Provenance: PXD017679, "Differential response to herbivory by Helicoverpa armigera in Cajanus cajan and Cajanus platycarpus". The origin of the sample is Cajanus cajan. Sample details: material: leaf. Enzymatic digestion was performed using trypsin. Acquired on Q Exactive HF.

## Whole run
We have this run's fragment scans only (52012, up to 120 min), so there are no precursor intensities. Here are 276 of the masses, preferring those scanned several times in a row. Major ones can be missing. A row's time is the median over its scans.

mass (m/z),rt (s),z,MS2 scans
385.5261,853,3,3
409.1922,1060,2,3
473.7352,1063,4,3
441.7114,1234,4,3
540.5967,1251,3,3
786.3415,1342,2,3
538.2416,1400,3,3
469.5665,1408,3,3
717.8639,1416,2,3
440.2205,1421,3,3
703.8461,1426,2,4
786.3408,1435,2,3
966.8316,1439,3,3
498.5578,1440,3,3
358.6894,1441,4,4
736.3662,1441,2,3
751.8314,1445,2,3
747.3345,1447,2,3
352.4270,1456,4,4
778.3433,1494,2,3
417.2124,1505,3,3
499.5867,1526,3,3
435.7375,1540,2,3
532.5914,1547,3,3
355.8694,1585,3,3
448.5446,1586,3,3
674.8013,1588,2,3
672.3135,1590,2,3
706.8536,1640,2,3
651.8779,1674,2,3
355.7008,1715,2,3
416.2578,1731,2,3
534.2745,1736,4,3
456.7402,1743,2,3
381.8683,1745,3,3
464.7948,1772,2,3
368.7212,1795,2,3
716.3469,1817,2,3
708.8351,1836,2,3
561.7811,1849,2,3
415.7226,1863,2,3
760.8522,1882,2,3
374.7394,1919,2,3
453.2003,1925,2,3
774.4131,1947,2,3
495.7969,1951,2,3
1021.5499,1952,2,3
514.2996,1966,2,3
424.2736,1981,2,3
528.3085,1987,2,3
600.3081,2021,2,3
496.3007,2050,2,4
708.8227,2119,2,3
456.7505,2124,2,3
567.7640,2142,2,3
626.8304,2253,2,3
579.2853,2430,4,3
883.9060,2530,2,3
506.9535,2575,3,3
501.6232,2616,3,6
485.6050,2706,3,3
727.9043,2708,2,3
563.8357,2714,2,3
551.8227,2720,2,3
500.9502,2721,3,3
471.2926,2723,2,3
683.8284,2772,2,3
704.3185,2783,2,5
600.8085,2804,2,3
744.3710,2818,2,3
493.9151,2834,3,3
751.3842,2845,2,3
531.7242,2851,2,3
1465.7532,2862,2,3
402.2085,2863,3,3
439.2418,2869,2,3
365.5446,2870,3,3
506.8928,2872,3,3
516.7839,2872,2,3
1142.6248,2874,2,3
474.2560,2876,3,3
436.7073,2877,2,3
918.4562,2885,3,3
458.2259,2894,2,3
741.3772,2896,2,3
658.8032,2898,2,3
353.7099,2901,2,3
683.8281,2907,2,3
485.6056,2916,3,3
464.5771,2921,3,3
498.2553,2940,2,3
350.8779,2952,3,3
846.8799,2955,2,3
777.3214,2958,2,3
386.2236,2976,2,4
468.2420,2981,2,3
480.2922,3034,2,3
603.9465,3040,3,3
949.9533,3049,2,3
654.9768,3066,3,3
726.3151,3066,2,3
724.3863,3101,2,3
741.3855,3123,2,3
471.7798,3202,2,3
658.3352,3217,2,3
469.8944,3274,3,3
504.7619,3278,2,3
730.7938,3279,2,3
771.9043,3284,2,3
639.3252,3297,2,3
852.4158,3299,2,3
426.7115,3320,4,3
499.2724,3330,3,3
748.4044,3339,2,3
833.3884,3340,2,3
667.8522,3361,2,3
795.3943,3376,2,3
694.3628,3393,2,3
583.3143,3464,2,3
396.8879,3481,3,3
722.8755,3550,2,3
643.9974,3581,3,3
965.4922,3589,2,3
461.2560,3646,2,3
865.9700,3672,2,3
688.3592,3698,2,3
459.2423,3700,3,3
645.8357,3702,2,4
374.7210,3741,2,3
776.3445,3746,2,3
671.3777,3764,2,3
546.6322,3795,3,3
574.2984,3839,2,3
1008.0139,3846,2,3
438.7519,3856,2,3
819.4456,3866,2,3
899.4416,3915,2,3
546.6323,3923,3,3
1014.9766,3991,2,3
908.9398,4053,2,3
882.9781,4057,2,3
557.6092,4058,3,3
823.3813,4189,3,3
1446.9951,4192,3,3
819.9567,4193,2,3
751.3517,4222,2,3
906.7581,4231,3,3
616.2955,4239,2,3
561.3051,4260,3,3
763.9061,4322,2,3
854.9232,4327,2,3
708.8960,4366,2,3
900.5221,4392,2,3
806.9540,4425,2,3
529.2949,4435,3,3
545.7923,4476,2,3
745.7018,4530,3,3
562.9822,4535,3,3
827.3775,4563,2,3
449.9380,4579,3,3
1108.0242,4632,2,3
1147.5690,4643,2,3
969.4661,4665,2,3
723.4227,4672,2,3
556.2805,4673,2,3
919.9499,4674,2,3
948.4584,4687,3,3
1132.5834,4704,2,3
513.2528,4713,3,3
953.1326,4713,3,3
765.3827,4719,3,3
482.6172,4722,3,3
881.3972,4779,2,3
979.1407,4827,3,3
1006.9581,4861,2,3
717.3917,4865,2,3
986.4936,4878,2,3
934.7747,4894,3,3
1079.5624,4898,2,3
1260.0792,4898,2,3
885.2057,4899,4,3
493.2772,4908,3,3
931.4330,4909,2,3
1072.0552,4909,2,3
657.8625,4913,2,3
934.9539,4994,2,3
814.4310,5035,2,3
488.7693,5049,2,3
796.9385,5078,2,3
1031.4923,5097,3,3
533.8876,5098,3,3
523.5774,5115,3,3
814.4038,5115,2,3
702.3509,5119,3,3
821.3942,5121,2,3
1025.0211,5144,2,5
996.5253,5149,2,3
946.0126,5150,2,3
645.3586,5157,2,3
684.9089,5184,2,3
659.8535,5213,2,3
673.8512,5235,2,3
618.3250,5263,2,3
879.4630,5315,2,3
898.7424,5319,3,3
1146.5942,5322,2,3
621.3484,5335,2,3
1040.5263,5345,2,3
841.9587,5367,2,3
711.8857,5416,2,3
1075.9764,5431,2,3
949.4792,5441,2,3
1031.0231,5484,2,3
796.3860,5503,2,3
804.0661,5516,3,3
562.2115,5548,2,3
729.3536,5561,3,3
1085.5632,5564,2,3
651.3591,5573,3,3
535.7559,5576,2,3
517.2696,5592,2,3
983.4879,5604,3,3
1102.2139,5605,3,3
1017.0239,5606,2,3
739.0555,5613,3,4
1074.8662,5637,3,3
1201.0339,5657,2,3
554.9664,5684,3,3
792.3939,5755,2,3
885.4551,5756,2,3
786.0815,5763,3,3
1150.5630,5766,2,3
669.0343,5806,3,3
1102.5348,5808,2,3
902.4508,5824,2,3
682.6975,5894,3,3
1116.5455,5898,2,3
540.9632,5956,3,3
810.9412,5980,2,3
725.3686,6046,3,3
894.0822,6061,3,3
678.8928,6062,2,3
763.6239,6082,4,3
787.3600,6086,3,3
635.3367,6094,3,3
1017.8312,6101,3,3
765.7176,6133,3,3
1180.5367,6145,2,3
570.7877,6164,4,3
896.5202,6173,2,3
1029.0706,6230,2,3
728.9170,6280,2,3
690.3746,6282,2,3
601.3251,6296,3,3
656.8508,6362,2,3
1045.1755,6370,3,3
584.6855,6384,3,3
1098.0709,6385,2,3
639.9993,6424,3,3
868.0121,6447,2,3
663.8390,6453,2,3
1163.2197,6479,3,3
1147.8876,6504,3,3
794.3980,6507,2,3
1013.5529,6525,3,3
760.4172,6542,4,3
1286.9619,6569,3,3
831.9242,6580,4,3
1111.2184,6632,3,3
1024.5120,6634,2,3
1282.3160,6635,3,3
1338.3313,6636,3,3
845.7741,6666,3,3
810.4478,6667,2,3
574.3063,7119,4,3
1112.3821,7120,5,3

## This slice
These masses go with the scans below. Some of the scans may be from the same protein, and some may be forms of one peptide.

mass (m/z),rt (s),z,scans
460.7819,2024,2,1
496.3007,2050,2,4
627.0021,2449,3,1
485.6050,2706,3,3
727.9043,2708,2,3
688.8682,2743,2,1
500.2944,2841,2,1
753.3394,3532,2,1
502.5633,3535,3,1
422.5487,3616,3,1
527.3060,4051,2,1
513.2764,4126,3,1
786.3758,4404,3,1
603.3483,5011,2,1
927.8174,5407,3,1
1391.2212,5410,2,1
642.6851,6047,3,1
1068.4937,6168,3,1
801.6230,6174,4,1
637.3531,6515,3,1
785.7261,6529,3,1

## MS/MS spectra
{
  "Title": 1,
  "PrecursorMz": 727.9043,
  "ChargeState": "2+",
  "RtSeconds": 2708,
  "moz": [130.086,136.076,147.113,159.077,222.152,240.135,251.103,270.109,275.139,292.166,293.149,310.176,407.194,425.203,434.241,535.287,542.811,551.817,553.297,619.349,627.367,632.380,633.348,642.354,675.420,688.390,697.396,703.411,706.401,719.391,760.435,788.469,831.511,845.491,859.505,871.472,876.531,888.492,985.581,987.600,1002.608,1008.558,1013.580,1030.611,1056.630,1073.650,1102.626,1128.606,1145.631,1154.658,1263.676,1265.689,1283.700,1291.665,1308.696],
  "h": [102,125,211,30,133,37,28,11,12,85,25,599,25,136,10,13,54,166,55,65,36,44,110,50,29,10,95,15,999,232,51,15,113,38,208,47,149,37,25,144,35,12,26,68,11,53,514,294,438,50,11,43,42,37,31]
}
Fragment assignments:
m/z 130.086: y1-NH3
m/z 136.076: Y immonium
m/z 147.113: y1
m/z 159.077: b2
m/z 240.135: b3-H2O
m/z 292.166: y2-H2O
m/z 293.149: y2-NH3
m/z 310.176: y2
m/z 407.194: y3-H2O
m/z 425.203: y3
m/z 535.287: y4-H2O
m/z 553.297: y4
m/z 719.391: precursor-NH3^2+
m/z 1002.608: a10
m/z 1013.580: b10-NH3
m/z 1030.611: b10
m/z 1128.606: b11-NH3
m/z 1145.631: b11
m/z 1291.665: b12-NH3
m/z 1308.696: b12
Shortlist:
1. ASVGFK(+57.02)VGVKDYK - very weak
From: Ribulose bisphosphate carboxylase large chain (KK1_034753, A0A151RMH4), if the peptide is right

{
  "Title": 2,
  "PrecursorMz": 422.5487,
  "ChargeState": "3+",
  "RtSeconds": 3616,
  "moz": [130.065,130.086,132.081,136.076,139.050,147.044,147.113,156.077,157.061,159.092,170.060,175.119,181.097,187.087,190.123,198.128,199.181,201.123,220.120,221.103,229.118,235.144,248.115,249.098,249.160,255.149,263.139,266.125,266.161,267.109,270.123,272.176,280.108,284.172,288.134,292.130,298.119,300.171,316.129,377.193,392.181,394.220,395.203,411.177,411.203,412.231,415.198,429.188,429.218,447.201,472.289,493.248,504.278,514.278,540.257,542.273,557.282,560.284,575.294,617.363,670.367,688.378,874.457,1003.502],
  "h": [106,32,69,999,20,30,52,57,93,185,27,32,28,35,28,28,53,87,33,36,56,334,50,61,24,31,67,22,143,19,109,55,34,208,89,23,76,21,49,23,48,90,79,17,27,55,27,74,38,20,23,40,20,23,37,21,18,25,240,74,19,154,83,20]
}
Fragment assignments: none
Shortlist: no reliable match

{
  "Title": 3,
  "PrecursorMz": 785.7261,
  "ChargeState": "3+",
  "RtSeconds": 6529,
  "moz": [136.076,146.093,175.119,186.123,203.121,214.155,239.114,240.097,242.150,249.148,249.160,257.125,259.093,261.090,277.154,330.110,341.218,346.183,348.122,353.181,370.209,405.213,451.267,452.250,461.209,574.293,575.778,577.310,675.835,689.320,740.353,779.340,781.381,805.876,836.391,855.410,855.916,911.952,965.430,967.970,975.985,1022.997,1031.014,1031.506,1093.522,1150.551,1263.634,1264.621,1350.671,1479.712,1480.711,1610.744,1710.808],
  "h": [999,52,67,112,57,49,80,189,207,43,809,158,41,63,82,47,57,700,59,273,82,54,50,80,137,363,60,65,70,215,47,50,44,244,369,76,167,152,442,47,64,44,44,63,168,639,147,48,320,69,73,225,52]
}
Fragment assignments:
m/z 136.076: Y immonium
m/z 175.119: y1
m/z 186.123: internal GK
m/z 214.155: internal LQ-CO
m/z 242.150: internal LQ
m/z 249.160: a2
m/z 257.125: internal QQ
m/z 261.090: internal ME
m/z 277.154: b2
m/z 330.110: internal MES-H2O
m/z 341.218: internal QLV
m/z 346.183: y3
m/z 348.122: internal MES
m/z 370.209: internal LQQ
m/z 405.213: b3
m/z 461.209: y4
m/z 574.293: y5
m/z 575.778: y10^2+
m/z 675.835: y12^2+
m/z 689.320: y6
m/z 740.353: y13^2+
m/z 805.876: y14^2+
m/z 836.391: y7
m/z 855.410: y15^2+
m/z 911.952: y16^2+
m/z 965.430: y8
m/z 975.985: y17^2+
m/z 1031.014: y18-H2O^2+
m/z 1031.506: y18-NH3^2+
m/z 1093.522: y9
m/z 1150.551: y10
m/z 1263.634: y11
m/z 1350.671: y12
m/z 1479.712: y13
m/z 1480.711: y13 iso1
m/z 1610.744: y14
Shortlist:
1. YLQQLVMESLGKEFDLDGNR - very strong
From: Glucose-6-phosphate isomerase (KK1_009291, A0A151TSL9)

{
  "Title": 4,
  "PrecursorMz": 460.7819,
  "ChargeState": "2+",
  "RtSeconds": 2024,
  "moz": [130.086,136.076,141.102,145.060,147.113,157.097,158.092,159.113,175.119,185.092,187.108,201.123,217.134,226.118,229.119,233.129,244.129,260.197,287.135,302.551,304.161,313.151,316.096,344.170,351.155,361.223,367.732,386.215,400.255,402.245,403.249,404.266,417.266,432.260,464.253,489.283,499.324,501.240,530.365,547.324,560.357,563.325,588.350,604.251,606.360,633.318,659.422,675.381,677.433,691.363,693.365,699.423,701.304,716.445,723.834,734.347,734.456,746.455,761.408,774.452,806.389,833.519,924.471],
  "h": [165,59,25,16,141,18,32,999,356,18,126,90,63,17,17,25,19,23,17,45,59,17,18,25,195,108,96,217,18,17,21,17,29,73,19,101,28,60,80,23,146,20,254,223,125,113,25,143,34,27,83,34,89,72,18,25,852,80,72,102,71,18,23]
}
Fragment assignments:
m/z 130.086: y1-NH3
m/z 147.113: y1
m/z 157.097: internal VG
m/z 159.113: a2
m/z 187.108: b2
m/z 226.118: b3-H2O
m/z 244.129: b3
m/z 367.732: y7^2+
m/z 417.266: y8^2+
m/z 432.260: internal VGFK
m/z 530.365: y5
m/z 675.381: b7
m/z 677.433: y6
m/z 734.456: y7
m/z 746.455: a8
m/z 774.452: b8
m/z 833.519: y8
Shortlist:
1. SVGFKVGVK - very strong
From: Ribulose bisphosphate carboxylase large chain (KK1_034753, A0A151RMH4)

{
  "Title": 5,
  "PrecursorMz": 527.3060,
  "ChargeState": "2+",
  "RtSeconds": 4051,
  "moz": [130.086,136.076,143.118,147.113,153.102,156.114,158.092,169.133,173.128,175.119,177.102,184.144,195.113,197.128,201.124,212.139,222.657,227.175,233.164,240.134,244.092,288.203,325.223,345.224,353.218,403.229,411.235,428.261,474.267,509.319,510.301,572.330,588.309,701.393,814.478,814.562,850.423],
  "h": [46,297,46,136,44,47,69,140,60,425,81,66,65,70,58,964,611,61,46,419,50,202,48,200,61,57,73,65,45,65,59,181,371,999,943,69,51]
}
Fragment assignments:
m/z 158.092: y1-NH3
m/z 175.119: y1
m/z 212.139: a3
m/z 240.134: b3
m/z 288.203: y2
m/z 325.223: a4
m/z 353.218: b4
m/z 403.229: y3
m/z 701.393: y6
m/z 814.478: y7
Shortlist:
1. PAALQGIDIR - very strong
From: Glucose-6-phosphate isomerase (KK1_009291, A0A151TSL9)

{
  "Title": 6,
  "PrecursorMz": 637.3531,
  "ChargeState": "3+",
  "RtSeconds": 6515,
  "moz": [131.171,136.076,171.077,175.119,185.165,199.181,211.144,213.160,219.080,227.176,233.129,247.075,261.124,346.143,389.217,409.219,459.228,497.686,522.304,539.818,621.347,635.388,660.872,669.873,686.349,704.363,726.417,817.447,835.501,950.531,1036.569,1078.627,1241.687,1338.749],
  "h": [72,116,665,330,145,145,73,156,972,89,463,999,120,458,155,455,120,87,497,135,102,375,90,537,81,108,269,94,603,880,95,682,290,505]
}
Fragment assignments:
m/z 136.076: Y immonium
m/z 175.119: y1
m/z 185.165: internal VI-CO
m/z 199.181: internal IL-CO
m/z 211.144: internal LP
m/z 213.160: internal VI
m/z 219.080: a2
m/z 227.176: internal IL
m/z 233.129: internal PY-CO
m/z 247.075: b2
m/z 261.124: internal PY
m/z 346.143: b3
m/z 389.217: internal PYK
m/z 409.219: y3
m/z 459.228: b4
m/z 522.304: y4
m/z 539.818: y9^2+
m/z 621.347: y10^2+
m/z 635.388: y5
m/z 660.872: y11-H2O^2+
m/z 669.873: y11^2+
m/z 704.363: internal PYKDSL
m/z 726.417: y12^2+
m/z 835.501: y7
m/z 950.531: y8
m/z 1078.627: y9
m/z 1241.687: y10
m/z 1338.749: y11
Shortlist:
1. DMVILPYKDSLLLFSR - very strong
From: Glucose-6-phosphate isomerase (KK1_009291, A0A151TSL9)

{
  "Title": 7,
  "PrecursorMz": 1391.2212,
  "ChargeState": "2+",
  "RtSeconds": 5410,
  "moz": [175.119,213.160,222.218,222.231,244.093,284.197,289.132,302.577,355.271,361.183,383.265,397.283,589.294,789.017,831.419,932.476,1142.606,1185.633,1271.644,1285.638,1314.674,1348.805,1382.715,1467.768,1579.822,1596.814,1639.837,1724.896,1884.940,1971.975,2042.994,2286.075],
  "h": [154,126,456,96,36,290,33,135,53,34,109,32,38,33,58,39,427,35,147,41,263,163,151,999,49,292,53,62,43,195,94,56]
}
Fragment assignments:
m/z 175.119: y1
m/z 213.160: b2
m/z 244.093: internal NE
m/z 284.197: b3
m/z 289.132: internal C(+57.02)K
m/z 355.271: a4
m/z 361.183: y3
m/z 383.265: b4
m/z 397.283: internal LAVL
m/z 589.294: y5
m/z 831.419: y7
m/z 932.476: y8
m/z 1142.606: y10
m/z 1185.633: b11
m/z 1271.644: y11
m/z 1314.674: b12
m/z 1382.715: precursor-NH3^2+
m/z 1467.768: y13
m/z 1596.814: y14
m/z 1639.837: b15
m/z 1724.896: y15
m/z 1884.940: y16
m/z 1971.975: y17
m/z 2042.994: y18
m/z 2286.075: y20
Shortlist:
1. VLAVLNEASC(+57.02)KEPVEPLTLEEVADR - very strong
From: Glucose-6-phosphate isomerase (KK1_009291, A0A151TSL9)

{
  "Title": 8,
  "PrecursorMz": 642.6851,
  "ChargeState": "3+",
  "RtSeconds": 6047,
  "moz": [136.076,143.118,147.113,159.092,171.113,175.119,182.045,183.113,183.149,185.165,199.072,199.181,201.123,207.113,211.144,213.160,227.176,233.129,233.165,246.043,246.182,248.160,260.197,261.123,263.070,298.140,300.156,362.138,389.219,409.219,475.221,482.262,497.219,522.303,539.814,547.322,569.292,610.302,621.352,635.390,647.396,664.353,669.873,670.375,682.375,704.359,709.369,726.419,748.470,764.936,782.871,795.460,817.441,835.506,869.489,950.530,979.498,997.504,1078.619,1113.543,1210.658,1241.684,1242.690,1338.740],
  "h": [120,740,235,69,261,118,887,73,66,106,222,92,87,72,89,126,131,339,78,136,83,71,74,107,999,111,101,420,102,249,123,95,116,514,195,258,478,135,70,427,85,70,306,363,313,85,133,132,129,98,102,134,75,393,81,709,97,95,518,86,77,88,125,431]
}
Against scan 6, this peptide measures about 16.00 Da heavier. The peaks in common include that scan's y8, y9, y9^2+, y10, y10^2+, y11, y11^2+ and y12^2+. Moved by the same mass: scan 6's b2 to 263.070, b3 to 362.138, b4 to 475.221.
Fragment assignments:
m/z 136.076: Y immonium
m/z 175.119: y1
m/z 183.113: internal SL-H2O
m/z 183.149: internal LP-CO
m/z 185.165: internal VI-CO
m/z 199.072: b2-CH4SO
m/z 199.181: internal IL-CO
m/z 201.123: internal SL
m/z 211.144: internal LP
m/z 213.160: internal VI
m/z 227.176: internal IL
m/z 233.129: internal PY-CO
m/z 261.123: internal PY
m/z 263.070: b2
m/z 298.140: b3-CH4SO
m/z 362.138: b3
m/z 389.219: internal PYK
m/z 409.219: y3
m/z 475.221: b4
m/z 522.303: y4
m/z 539.814: y9^2+
m/z 621.352: y10^2+
m/z 635.390: y5
m/z 669.873: y11^2+
m/z 670.375: y11^2+ iso1
m/z 704.359: internal PYKDSL
m/z 726.419: y12^2+
m/z 748.470: y6
m/z 835.506: y7
m/z 950.530: y8
m/z 1078.619: y9
m/z 1241.684: y10
m/z 1242.690: y10 iso1
m/z 1338.740: y11
Shortlist:
1. DM(+15.99)VILPYKDSLLLFSR - very strong
From: Glucose-6-phosphate isomerase (KK1_009291, A0A151TSL9)

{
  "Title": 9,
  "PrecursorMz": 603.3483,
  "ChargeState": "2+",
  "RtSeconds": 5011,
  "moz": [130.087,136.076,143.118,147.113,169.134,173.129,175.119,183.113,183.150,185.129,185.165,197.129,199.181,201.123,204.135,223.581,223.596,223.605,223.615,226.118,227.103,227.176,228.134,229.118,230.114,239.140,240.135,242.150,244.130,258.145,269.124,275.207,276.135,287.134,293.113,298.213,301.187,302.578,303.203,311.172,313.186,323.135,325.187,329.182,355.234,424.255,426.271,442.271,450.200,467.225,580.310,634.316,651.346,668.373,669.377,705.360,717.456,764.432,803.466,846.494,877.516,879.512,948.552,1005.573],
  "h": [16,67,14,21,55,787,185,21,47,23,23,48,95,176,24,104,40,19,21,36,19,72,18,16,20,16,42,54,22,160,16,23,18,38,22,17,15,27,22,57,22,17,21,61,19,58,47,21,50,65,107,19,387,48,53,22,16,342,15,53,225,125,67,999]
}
Fragment assignments:
m/z 136.076: Y immonium
m/z 173.129: a2
m/z 175.119: y1
m/z 183.113: b2-H2O
m/z 185.129: internal AL
m/z 199.181: internal LI-CO
m/z 201.123: b2
m/z 227.176: internal LI
m/z 228.134: internal VGA
m/z 240.135: b3-H2O
m/z 242.150: internal GAL
m/z 258.145: b3
m/z 287.134: y2-NH3
m/z 293.113: internal YE
m/z 298.213: internal ALI
m/z 301.187: a4
m/z 311.172: b4-H2O
m/z 329.182: b4
m/z 355.234: internal GALI
m/z 424.255: b5-H2O
m/z 442.271: b5
m/z 450.200: y3-NH3
m/z 467.225: y3
m/z 580.310: y4
m/z 634.316: y5-NH3
m/z 651.346: y5
m/z 764.432: y6
m/z 877.516: y7
m/z 948.552: y8
m/z 1005.573: y9
Shortlist:
1. TVGALIALYER - very strong
From: Glucose-6-phosphate isomerase (KK1_009291, A0A151TSL9)

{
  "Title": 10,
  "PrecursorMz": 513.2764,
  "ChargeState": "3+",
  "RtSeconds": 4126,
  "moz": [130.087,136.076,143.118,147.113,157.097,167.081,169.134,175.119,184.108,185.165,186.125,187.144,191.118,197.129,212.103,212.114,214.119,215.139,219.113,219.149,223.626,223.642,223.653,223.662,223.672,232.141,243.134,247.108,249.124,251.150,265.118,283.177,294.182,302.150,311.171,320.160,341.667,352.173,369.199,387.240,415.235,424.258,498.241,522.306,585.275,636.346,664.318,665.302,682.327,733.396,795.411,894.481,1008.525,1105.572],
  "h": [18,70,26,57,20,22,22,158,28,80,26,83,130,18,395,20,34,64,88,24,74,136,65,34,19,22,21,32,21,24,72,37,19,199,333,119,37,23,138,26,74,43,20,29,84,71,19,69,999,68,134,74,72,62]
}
Fragment assignments:
m/z 175.119: y1
m/z 184.108: internal PN-CO
m/z 186.125: internal NV-CO
m/z 187.144: internal TI-CO
m/z 191.118: a2
m/z 197.129: internal TI-H2O
m/z 212.103: internal PN
m/z 214.119: internal NV
m/z 215.139: internal TI
m/z 219.113: b2
m/z 232.141: y2
m/z 302.150: b3-H2O
m/z 311.171: internal PNV
m/z 320.160: b3
m/z 341.667: y6^2+
m/z 352.173: y3-NH3
m/z 369.199: y3
m/z 415.235: b4-H2O
m/z 424.258: internal IPNV
m/z 498.241: y4
m/z 585.275: y5
m/z 664.318: y6-H2O
m/z 665.302: y6-NH3
m/z 682.327: y6
m/z 795.411: y7
m/z 894.481: y8
m/z 1008.525: y9
m/z 1105.572: y10
Shortlist:
1. FATIPNVIPSEHGR - very strong
From: Cytokinin-O-glucosyltransferase 2 (KK1_005519, A0A151U0W0)

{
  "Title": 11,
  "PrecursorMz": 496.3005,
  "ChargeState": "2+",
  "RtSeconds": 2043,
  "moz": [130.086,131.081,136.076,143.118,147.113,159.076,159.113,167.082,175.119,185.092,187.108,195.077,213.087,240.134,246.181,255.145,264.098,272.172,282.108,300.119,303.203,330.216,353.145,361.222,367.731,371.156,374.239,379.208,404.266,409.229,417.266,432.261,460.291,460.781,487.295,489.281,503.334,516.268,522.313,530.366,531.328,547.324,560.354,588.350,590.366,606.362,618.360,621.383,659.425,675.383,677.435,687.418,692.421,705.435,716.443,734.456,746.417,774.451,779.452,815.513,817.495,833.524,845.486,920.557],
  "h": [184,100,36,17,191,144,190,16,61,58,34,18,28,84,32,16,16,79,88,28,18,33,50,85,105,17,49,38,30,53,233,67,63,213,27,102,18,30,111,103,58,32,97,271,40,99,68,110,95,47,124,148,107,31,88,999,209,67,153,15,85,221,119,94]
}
Relative to scan 4, the neutral mass is about 71.04 Da heavier. Recurring here: that scan's y1, y5, y6, y7, y7^2+, y8 and y8^2+. Moved by the same mass: that scan's b7 to 746.417 (b8 here), b8 to 845.486 (b9 here).
Fragment assignments:
m/z 130.086: y1-NH3
m/z 131.081: a2
m/z 147.113: y1
m/z 159.076: b2
m/z 159.113: internal SV-CO
m/z 187.108: internal SV
m/z 240.134: b3-H2O
m/z 246.181: y2
m/z 303.203: y3
m/z 367.731: y7^2+
m/z 417.266: y8^2+
m/z 432.261: internal VGFK
m/z 460.781: y9^2+
m/z 487.295: precursor-H2O^2+
m/z 530.366: y5
m/z 677.435: y6
m/z 734.456: y7
m/z 746.417: b8
m/z 817.495: a9
m/z 833.524: y8
m/z 845.486: b9
m/z 920.557: y9
Shortlist:
1. ASVGFKVGVK - very strong
From: Ribulose bisphosphate carboxylase large chain (KK1_034753, A0A151RMH4)

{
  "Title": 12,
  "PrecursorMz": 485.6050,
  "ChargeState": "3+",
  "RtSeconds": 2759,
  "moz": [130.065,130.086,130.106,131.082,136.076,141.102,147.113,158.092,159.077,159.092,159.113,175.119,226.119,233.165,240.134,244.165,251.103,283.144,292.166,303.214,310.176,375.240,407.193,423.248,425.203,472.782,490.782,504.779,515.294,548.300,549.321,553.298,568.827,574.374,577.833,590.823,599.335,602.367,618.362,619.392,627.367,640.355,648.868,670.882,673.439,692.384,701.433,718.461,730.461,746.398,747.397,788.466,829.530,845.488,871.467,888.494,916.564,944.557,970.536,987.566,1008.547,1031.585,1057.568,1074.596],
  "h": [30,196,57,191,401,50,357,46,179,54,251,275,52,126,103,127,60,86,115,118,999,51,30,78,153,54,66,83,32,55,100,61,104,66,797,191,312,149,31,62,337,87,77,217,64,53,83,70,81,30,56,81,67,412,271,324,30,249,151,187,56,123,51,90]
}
Against scan 11, the neutral mass is about 463.21 Da heavier. The peaks in common include that scan's b2 and y1. Shifted by that mass, divided by the ion's charge: that scan's y7^2+ to 599.335 (y10^2+ here), y8^2+ to 648.868 (y11^2+ here), y9^2+ to 692.384 (y12^2+ here).
Fragment assignments:
m/z 130.086: y1-NH3
m/z 131.082: a2
m/z 136.076: Y immonium
m/z 147.113: y1
m/z 159.077: b2
m/z 240.134: b3-H2O
m/z 292.166: y2-H2O
m/z 310.176: y2
m/z 407.193: y3-H2O
m/z 425.203: y3
m/z 553.298: y4
m/z 590.823: y10-NH3^2+
m/z 599.335: y10^2+
m/z 640.355: y11-NH3^2+
m/z 648.868: y11^2+
m/z 692.384: y12^2+
Shortlist:
1. ASVGFK(+57.02)VGVKDYK - weak
2. ASVGFKVGVK(+57.02)DYK - very weak
From: Ribulose bisphosphate carboxylase large chain (KK1_034753, A0A151RMH4), if the peptide is right

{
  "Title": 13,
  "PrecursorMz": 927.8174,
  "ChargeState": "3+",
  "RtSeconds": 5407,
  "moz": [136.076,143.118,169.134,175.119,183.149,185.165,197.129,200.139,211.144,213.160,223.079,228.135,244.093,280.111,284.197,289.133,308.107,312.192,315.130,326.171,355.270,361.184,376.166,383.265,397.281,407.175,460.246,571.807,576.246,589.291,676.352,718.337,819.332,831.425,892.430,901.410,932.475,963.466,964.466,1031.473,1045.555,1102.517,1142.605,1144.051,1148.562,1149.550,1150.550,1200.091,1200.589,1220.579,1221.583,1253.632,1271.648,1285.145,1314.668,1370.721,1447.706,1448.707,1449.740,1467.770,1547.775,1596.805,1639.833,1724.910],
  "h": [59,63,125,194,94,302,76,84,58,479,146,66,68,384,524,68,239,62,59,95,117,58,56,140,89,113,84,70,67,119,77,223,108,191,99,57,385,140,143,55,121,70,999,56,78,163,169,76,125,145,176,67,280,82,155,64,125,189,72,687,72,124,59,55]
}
Same neutral mass as scan 7, at another charge and at about the same time. The peaks in common include scan 7's y5, y7, y8, y10, y11, y13, y14 and y15.
Fragment assignments:
m/z 169.134: internal PV-CO
m/z 175.119: y1
m/z 183.149: internal PL-CO
m/z 185.165: a2
m/z 197.129: internal PV
m/z 200.139: internal LN-CO
m/z 211.144: internal PL
m/z 213.160: b2
m/z 228.135: internal LN
m/z 244.093: internal NE
m/z 284.197: b3
m/z 289.133: internal C(+57.02)K
m/z 312.192: internal PLT
m/z 315.130: internal NEA
m/z 326.171: internal EPV
m/z 355.270: a4
m/z 361.184: y3
m/z 376.166: internal SC(+57.02)K
m/z 383.265: b4
m/z 397.281: internal LAVL
m/z 460.246: y4
m/z 571.807: y10^2+
m/z 589.291: y5
m/z 718.337: y6
m/z 831.425: y7
m/z 932.475: y8
m/z 1045.555: y9
m/z 1142.605: y10
m/z 1200.091: y21^2+
m/z 1200.589: y21^2+ iso1
m/z 1253.632: y11-H2O
m/z 1271.648: y11
m/z 1285.145: y23^2+
m/z 1314.668: b12
m/z 1370.721: y12
m/z 1467.770: y13
m/z 1596.805: y14
m/z 1639.833: b15
m/z 1724.910: y15
Shortlist:
1. VLAVLNEASC(+57.02)KEPVEPLTLEEVADR - very strong
From: Glucose-6-phosphate isomerase (KK1_009291, A0A151TSL9)

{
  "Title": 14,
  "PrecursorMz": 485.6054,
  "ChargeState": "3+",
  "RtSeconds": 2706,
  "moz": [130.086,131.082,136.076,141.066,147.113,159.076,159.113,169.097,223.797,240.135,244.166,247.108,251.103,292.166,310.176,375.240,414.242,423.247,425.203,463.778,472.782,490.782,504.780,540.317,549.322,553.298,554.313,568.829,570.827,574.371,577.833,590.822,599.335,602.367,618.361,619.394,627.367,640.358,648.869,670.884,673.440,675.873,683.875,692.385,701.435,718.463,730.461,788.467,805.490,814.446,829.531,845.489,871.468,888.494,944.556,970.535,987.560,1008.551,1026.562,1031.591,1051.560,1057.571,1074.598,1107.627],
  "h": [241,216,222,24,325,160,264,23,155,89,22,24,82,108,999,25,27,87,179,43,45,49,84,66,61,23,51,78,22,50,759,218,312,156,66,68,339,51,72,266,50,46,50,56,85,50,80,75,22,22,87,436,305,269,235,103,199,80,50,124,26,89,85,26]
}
Against scan 11, the neutral mass is about 463.21 Da heavier. Recurring here: scan 11's b2 and y1. Moved by the same mass, divided by the ion's charge: that scan's y7^2+ to 599.335 (y10^2+ here), y8^2+ to 648.869 (y11^2+ here), y9^2+ to 692.385 (y12^2+ here).
Fragment assignments:
m/z 130.086: y1-NH3
m/z 131.082: a2
m/z 136.076: Y immonium
m/z 141.066: b2-H2O
m/z 147.113: y1
m/z 159.076: b2
m/z 240.135: b3-H2O
m/z 292.166: y2-H2O
m/z 310.176: y2
m/z 425.203: y3
m/z 553.298: y4
m/z 570.827: y9^2+
m/z 590.822: y10-NH3^2+
m/z 599.335: y10^2+
m/z 640.358: y11-NH3^2+
m/z 648.869: y11^2+
m/z 683.875: y12-NH3^2+
m/z 692.385: y12^2+
Shortlist:
1. ASVGFK(+57.02)VGVKDYK - weak
2. ASVGFKVGVK(+57.02)DYK - very weak
From: Ribulose bisphosphate carboxylase large chain (KK1_034753, A0A151RMH4), if the peptide is right

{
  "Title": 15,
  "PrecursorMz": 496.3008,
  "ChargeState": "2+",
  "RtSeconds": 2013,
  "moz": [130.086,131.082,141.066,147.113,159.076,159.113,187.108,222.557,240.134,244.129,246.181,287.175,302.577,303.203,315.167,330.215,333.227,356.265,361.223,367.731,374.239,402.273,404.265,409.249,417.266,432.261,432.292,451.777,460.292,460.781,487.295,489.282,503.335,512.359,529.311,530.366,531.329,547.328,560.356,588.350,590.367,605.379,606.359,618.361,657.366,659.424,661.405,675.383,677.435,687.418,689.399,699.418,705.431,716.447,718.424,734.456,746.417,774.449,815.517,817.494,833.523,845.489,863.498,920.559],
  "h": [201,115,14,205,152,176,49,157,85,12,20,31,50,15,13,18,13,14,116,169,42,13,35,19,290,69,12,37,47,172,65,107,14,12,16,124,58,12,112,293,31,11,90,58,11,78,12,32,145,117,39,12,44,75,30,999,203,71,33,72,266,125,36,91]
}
The same precursor as scan 11. The peaks in common include scan 11's y5, y6, y7, y7^2+, y8, y8^2+, y9 and y9^2+.
Fragment assignments:
m/z 130.086: y1-NH3
m/z 131.082: a2
m/z 141.066: b2-H2O
m/z 147.113: y1
m/z 159.076: b2
m/z 159.113: internal SV-CO
m/z 187.108: internal SV
m/z 240.134: b3-H2O
m/z 244.129: internal SVG
m/z 246.181: y2
m/z 303.203: y3
m/z 315.167: b4
m/z 367.731: y7^2+
m/z 402.273: y4
m/z 417.266: y8^2+
m/z 432.261: internal VGFK
m/z 451.777: y9-H2O^2+
m/z 460.781: y9^2+
m/z 487.295: precursor-H2O^2+
m/z 530.366: y5
m/z 661.405: a7
m/z 677.435: y6
m/z 689.399: b7
m/z 718.424: a8
m/z 734.456: y7
m/z 746.417: b8
m/z 817.494: a9
m/z 833.523: y8
m/z 845.489: b9
m/z 920.559: y9
Shortlist:
1. ASVGFKVGVK - very strong
From: Ribulose bisphosphate carboxylase large chain (KK1_034753, A0A151RMH4)

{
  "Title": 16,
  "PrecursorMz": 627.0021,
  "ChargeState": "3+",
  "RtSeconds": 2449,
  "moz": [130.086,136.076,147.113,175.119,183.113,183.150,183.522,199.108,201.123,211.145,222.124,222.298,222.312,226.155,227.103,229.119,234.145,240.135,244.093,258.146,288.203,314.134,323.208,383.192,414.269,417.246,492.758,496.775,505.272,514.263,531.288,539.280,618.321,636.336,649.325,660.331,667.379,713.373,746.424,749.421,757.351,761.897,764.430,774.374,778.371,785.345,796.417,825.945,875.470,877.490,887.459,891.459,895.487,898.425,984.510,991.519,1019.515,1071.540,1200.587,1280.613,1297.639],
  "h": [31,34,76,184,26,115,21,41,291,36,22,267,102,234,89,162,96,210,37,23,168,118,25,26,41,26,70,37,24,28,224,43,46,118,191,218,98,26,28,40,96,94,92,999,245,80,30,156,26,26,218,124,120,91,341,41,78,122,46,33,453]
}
Fragment assignments:
m/z 175.119: y1
m/z 183.150: internal PI-CO
m/z 199.108: internal PE-CO
m/z 201.123: a2
m/z 211.145: internal PI
m/z 226.155: internal KP
m/z 227.103: internal PE
m/z 229.119: b2
m/z 240.135: internal EK-H2O
m/z 244.093: internal NE
m/z 258.146: internal EK
m/z 288.203: y2
m/z 314.134: internal PES
m/z 323.208: internal PKP
m/z 417.246: y3
m/z 492.758: y8^2+
m/z 496.775: b9^2+
m/z 514.263: y4-NH3
m/z 531.288: y4
m/z 539.280: internal PKPES
m/z 636.336: internal PKPESP
m/z 649.325: y11^2+
m/z 660.331: y5
m/z 713.373: y12^2+
m/z 757.351: y6-NH3
m/z 761.897: y13^2+
m/z 774.374: y6
m/z 825.945: y14^2+
m/z 887.459: y7
m/z 895.487: b8
m/z 984.510: y8
m/z 1071.540: y9
m/z 1200.587: y10
m/z 1280.613: y11-NH3
m/z 1297.639: y11
Shortlist:
1. VEKPKPESPINENEIR - very strong
From: Alba-like protein C9orf23 (KK1_037497, A0A151RF74)

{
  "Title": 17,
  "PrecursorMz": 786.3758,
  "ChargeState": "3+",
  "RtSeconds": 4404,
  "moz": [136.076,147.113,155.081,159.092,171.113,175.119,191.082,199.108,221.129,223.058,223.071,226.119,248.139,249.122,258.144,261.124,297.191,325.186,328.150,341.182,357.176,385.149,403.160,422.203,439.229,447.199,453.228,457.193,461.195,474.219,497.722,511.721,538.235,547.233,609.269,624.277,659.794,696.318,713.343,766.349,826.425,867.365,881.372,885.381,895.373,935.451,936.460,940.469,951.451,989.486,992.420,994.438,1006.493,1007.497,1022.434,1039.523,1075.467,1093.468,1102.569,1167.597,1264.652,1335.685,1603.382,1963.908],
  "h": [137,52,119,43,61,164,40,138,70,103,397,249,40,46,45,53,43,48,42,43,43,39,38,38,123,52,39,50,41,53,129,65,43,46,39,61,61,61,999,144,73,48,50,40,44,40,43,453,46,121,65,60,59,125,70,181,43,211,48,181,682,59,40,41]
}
Fragment assignments:
m/z 136.076: Y immonium
m/z 155.081: internal PG
m/z 171.113: a2
m/z 175.119: y1
m/z 199.108: b2
m/z 226.119: internal APG
m/z 261.124: internal PY
m/z 325.186: internal NIP
m/z 328.150: b3
m/z 357.176: y5^2+
m/z 439.229: internal PGAVN
m/z 453.228: y3
m/z 457.193: b4
m/z 511.721: b9^2+
m/z 538.235: b10-H2O^2+
m/z 547.233: b10^2+
m/z 624.277: b12^2+
m/z 659.794: b13^2+
m/z 696.318: y5-NH3
m/z 713.343: y5
m/z 766.349: b15^2+
m/z 826.425: y6
m/z 867.365: b8-H2O
m/z 885.381: b8
m/z 940.469: y7
m/z 994.438: a9
m/z 1022.434: b9
m/z 1075.467: b10-H2O
m/z 1093.468: b10
m/z 1167.597: y10
m/z 1264.652: y11
m/z 1335.685: y12
Shortlist:
1. TPEEYHAGHAPGAVNIPYMFR - very strong
From: Senescence-associated protein DIN1 (KK1_012951, A0A151THY3)

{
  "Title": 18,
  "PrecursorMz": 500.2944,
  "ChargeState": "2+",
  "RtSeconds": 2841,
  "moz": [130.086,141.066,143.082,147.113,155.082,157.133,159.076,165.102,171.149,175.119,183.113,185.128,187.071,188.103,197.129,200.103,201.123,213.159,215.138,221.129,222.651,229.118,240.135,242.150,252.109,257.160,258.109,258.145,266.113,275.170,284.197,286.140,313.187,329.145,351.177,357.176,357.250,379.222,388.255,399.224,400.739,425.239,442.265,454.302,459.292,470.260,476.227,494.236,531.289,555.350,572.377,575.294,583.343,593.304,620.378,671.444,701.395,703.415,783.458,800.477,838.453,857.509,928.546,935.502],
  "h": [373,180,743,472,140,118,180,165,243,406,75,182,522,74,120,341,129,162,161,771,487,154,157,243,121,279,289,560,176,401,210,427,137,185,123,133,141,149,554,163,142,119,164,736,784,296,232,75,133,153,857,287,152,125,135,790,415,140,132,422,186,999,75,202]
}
Fragment assignments:
m/z 130.086: y1-NH3
m/z 143.082: b2
m/z 147.113: y1
m/z 157.133: internal LA-CO
m/z 159.076: internal GE-CO
m/z 185.128: internal LA
m/z 187.071: internal GE
m/z 200.103: b3
m/z 201.123: internal EV-CO
m/z 213.159: internal VL
m/z 229.118: internal EV
m/z 242.150: internal LQ
m/z 257.160: y2-H2O
m/z 258.109: internal AGE
m/z 258.145: y2-NH3
m/z 275.170: y2
m/z 284.197: internal VLA
m/z 286.140: internal GEV
m/z 313.187: internal ALQ
m/z 329.145: b4
m/z 357.176: internal AGEV
m/z 388.255: y3
m/z 399.224: internal GEVL
m/z 442.265: y4-NH3
m/z 459.292: y4
m/z 555.350: y5-NH3
m/z 572.377: y5
m/z 671.444: y6
m/z 783.458: y7-NH3
m/z 857.509: y8
m/z 928.546: y9
Shortlist:
1. AAGEVLALQK - very strong
From: Glucose-6-phosphate isomerase (KK1_009291, A0A151TSL9)

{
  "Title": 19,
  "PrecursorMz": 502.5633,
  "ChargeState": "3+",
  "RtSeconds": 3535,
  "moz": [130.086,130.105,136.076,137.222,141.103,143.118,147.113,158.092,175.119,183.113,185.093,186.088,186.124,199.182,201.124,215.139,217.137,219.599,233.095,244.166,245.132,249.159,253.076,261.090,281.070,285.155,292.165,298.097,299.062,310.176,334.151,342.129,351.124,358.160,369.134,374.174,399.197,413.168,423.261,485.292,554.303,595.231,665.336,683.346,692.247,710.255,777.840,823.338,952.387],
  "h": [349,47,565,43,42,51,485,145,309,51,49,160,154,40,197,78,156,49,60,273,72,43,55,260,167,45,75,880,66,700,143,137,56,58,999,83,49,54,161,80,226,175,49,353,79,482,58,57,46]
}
Fragment assignments:
m/z 130.086: y1-NH3
m/z 136.076: Y immonium
m/z 147.113: y1
m/z 217.137: internal MI-CO
m/z 233.095: internal EM-CO
m/z 245.132: internal MI
m/z 261.090: internal EM
m/z 292.165: y2-H2O
m/z 298.097: b2
m/z 310.176: y2
m/z 342.129: internal PED
m/z 351.124: b3-H2O
m/z 358.160: internal EDI
m/z 369.134: b3
m/z 374.174: internal IEM
m/z 413.168: internal APED
m/z 423.261: y3
m/z 554.303: y4
m/z 595.231: b5
m/z 665.336: y5-H2O
m/z 683.346: y5
m/z 692.247: b6-H2O
m/z 710.255: b6
m/z 823.338: b7
m/z 952.387: b8
Shortlist:
1. C(+57.02)HAPEDIEMIYK - very strong
From: Glucose-6-phosphate isomerase (KK1_009291, A0A151TSL9)

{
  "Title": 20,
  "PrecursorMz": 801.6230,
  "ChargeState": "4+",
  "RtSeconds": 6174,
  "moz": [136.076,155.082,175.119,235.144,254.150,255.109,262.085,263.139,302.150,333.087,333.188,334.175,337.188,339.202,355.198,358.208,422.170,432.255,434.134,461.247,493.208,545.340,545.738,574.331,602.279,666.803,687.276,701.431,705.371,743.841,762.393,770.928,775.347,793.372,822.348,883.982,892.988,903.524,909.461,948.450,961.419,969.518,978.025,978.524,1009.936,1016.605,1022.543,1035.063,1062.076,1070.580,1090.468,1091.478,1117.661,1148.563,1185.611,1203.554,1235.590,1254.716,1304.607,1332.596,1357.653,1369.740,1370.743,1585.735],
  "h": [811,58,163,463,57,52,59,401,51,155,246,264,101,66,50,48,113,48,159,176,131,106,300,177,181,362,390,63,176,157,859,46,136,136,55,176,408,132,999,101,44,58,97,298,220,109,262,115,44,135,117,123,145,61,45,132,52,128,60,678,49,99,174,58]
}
Fragment assignments:
m/z 136.076: Y immonium
m/z 155.082: internal PG
m/z 175.119: y1
m/z 254.150: internal PGV
m/z 255.109: b2-NH3
m/z 262.085: internal TC(+57.02)
m/z 333.087: internal C(+57.02)GD
m/z 333.188: y3
m/z 355.198: internal PGVT
m/z 434.134: internal TC(+57.02)GD
m/z 461.247: y4
m/z 545.738: b9^2+
m/z 574.331: y5
m/z 602.279: b10^2+
m/z 666.803: b11^2+
m/z 705.371: y6
m/z 743.841: b13^2+
m/z 762.393: y7
m/z 775.347: b7
m/z 793.372: b14^2+
m/z 909.461: y8
m/z 961.419: b8
m/z 1009.936: b18^2+
m/z 1022.543: y9
m/z 1090.468: b9
m/z 1091.478: b19^2+
m/z 1185.611: y10
m/z 1203.554: b10
m/z 1304.607: a11
m/z 1332.596: b11
m/z 1357.653: y12
m/z 1585.735: b14
Shortlist:
1. DRPPGHDWELEPGVTC(+57.02)GDYLFGMLQGTR - very strong
From: Glucose-6-phosphate isomerase (KK1_009291, A0A151TSL9)
Apparently also in the isolation window: VYAIGNPFGLDHTLTTGVISGLR, charge 3, m/z 801.10; its peaks: b2 263.139, b3 334.175, y4 432.255, y5 545.340, y7 701.431, y9 903.524, y10 1016.605, y11 1117.661, y12 1254.716, y13 1369.740

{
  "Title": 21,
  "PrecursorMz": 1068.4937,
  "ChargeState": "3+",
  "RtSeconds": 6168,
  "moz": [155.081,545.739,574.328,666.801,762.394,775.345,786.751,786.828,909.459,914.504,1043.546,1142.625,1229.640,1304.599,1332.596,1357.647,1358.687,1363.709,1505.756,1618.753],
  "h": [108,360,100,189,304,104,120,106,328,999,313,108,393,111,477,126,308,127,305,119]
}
Same neutral mass as scan 20, in a different charge state and at about the same time. Shared peaks include that scan's b7, b9^2+, b11, b11^2+, y5, y7, y8 and y12.
Fragment assignments:
m/z 155.081: internal PG
m/z 545.739: b9^2+
m/z 574.328: y5
m/z 666.801: b11^2+
m/z 762.394: y7
m/z 775.345: b7
m/z 909.459: y8
m/z 1304.599: a11
m/z 1332.596: b11
m/z 1357.647: y12
m/z 1618.753: y14
Shortlist:
1. DRPPGHDWELEPGVTC(+57.02)GDYLFGMLQGTR - strong
From: Glucose-6-phosphate isomerase (KK1_009291, A0A151TSL9)

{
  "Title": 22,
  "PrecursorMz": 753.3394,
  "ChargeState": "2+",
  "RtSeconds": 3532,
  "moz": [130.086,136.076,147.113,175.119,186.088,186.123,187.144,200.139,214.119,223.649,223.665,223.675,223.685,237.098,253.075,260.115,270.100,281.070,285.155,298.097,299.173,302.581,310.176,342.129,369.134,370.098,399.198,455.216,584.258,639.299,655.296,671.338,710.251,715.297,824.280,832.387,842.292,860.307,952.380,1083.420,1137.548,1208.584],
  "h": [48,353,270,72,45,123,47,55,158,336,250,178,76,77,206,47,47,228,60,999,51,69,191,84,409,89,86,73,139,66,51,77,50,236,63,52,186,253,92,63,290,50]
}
Same neutral mass as scan 19, at another charge and at about the same time. The peaks in common include that scan's b2, b3, b6, b8, y1 and y2.
Fragment assignments:
m/z 130.086: y1-NH3
m/z 136.076: Y immonium
m/z 147.113: y1
m/z 270.100: a2
m/z 298.097: b2
m/z 310.176: y2
m/z 342.129: internal PED
m/z 369.134: b3
m/z 455.216: internal PEDI
m/z 584.258: internal PEDIE
m/z 710.251: b6
m/z 715.297: internal PEDIEM
m/z 952.380: b8
m/z 1083.420: b9
m/z 1137.548: y9
m/z 1208.584: y10
Shortlist:
1. C(+57.02)HAPEDIEMIYK - very strong
From: Glucose-6-phosphate isomerase (KK1_009291, A0A151TSL9)

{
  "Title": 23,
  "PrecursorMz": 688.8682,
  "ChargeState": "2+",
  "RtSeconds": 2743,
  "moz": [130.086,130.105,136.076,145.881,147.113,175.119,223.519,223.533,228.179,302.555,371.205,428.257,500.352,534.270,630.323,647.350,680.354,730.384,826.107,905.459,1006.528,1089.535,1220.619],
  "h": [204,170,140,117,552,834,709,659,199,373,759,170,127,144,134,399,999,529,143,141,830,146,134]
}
Fragment assignments:
m/z 136.076: Y immonium
m/z 175.119: y1
m/z 228.179: a2
m/z 371.205: b3
m/z 534.270: b4
m/z 630.323: b5-NH3
m/z 647.350: b5
m/z 680.354: precursor-NH3^2+
m/z 730.384: y7
m/z 1006.528: y9
m/z 1089.535: b10
m/z 1220.619: y11
Shortlist:
1. RVDYIPGNSSIR - very strong
From: Cytokinin-O-glucosyltransferase 2 (KK1_005519, A0A151U0W0)

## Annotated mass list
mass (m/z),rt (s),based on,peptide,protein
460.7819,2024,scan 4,SVGFKVGVK,Ribulose bisphosphate carboxylase large chain (A0A151RMH4)
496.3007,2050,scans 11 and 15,ASVGFKVGVK,Ribulose bisphosphate carboxylase large chain (A0A151RMH4)
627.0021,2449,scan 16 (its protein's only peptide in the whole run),VEKPKPESPINENEIR,Alba-like protein C9orf23 (A0A151RF74) (rests on one peptide)
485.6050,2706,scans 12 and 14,ASVGFK(+57.02)VGVKDYK (uncertain),"Ribulose bisphosphate carboxylase large chain (A0A151RMH4), if the peptide is right"
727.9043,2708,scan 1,ASVGFK(+57.02)VGVKDYK (only a guess),"Ribulose bisphosphate carboxylase large chain (A0A151RMH4), if the peptide is right"
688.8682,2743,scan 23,RVDYIPGNSSIR,Cytokinin-O-glucosyltransferase 2 (A0A151U0W0)
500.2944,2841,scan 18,AAGEVLALQK,Glucose-6-phosphate isomerase (A0A151TSL9)
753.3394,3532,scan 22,C(+57.02)HAPEDIEMIYK,Glucose-6-phosphate isomerase (A0A151TSL9)
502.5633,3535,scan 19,C(+57.02)HAPEDIEMIYK,Glucose-6-phosphate isomerase (A0A151TSL9)
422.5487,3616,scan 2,unknown,-
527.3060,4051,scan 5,PAALQGIDIR,Glucose-6-phosphate isomerase (A0A151TSL9)
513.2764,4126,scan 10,FATIPNVIPSEHGR,Cytokinin-O-glucosyltransferase 2 (A0A151U0W0)
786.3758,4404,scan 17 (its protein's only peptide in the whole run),TPEEYHAGHAPGAVNIPYMFR,Senescence-associated protein DIN1 (A0A151THY3) (rests on one peptide)
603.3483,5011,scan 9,TVGALIALYER,Glucose-6-phosphate isomerase (A0A151TSL9)
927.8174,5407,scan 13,VLAVLNEASC(+57.02)KEPVEPLTLEEVADR,Glucose-6-phosphate isomerase (A0A151TSL9)
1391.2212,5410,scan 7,VLAVLNEASC(+57.02)KEPVEPLTLEEVADR,Glucose-6-phosphate isomerase (A0A151TSL9)
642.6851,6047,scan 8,DM(+15.99)VILPYKDSLLLFSR,Glucose-6-phosphate isomerase (A0A151TSL9)
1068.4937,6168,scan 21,DRPPGHDWELEPGVTC(+57.02)GDYLFGMLQGTR,Glucose-6-phosphate isomerase (A0A151TSL9)
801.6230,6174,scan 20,DRPPGHDWELEPGVTC(+57.02)GDYLFGMLQGTR,Glucose-6-phosphate isomerase (A0A151TSL9)
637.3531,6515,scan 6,DMVILPYKDSLLLFSR,Glucose-6-phosphate isomerase (A0A151TSL9)
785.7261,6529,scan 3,YLQQLVMESLGKEFDLDGNR,Glucose-6-phosphate isomerase (A0A151TSL9)

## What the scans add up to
- Scans 3, 5, 6, 7, 8, 9, 13, 18, 19, 20, 21 and 22: 8 peptides of Glucose-6-phosphate isomerase (KK1_009291, A0A151TSL9). These scans cover residues 316-325, 366-401, 441-468, 490-500, 525-534 and 536-572 of its 607 residues.
- Scans 4, 11 and 15: 2 peptides of Ribulose bisphosphate carboxylase large chain (KK1_034753, A0A151RMH4). These scans cover residues 9-18 of its 182 residues. Scans 1, 12 and 14 may belong here too.
- Scans 10 and 23: 2 peptides of Cytokinin-O-glucosyltransferase 2 (KK1_005519, A0A151U0W0). These scans cover residues 39-52 and 141-152 of its 428 residues.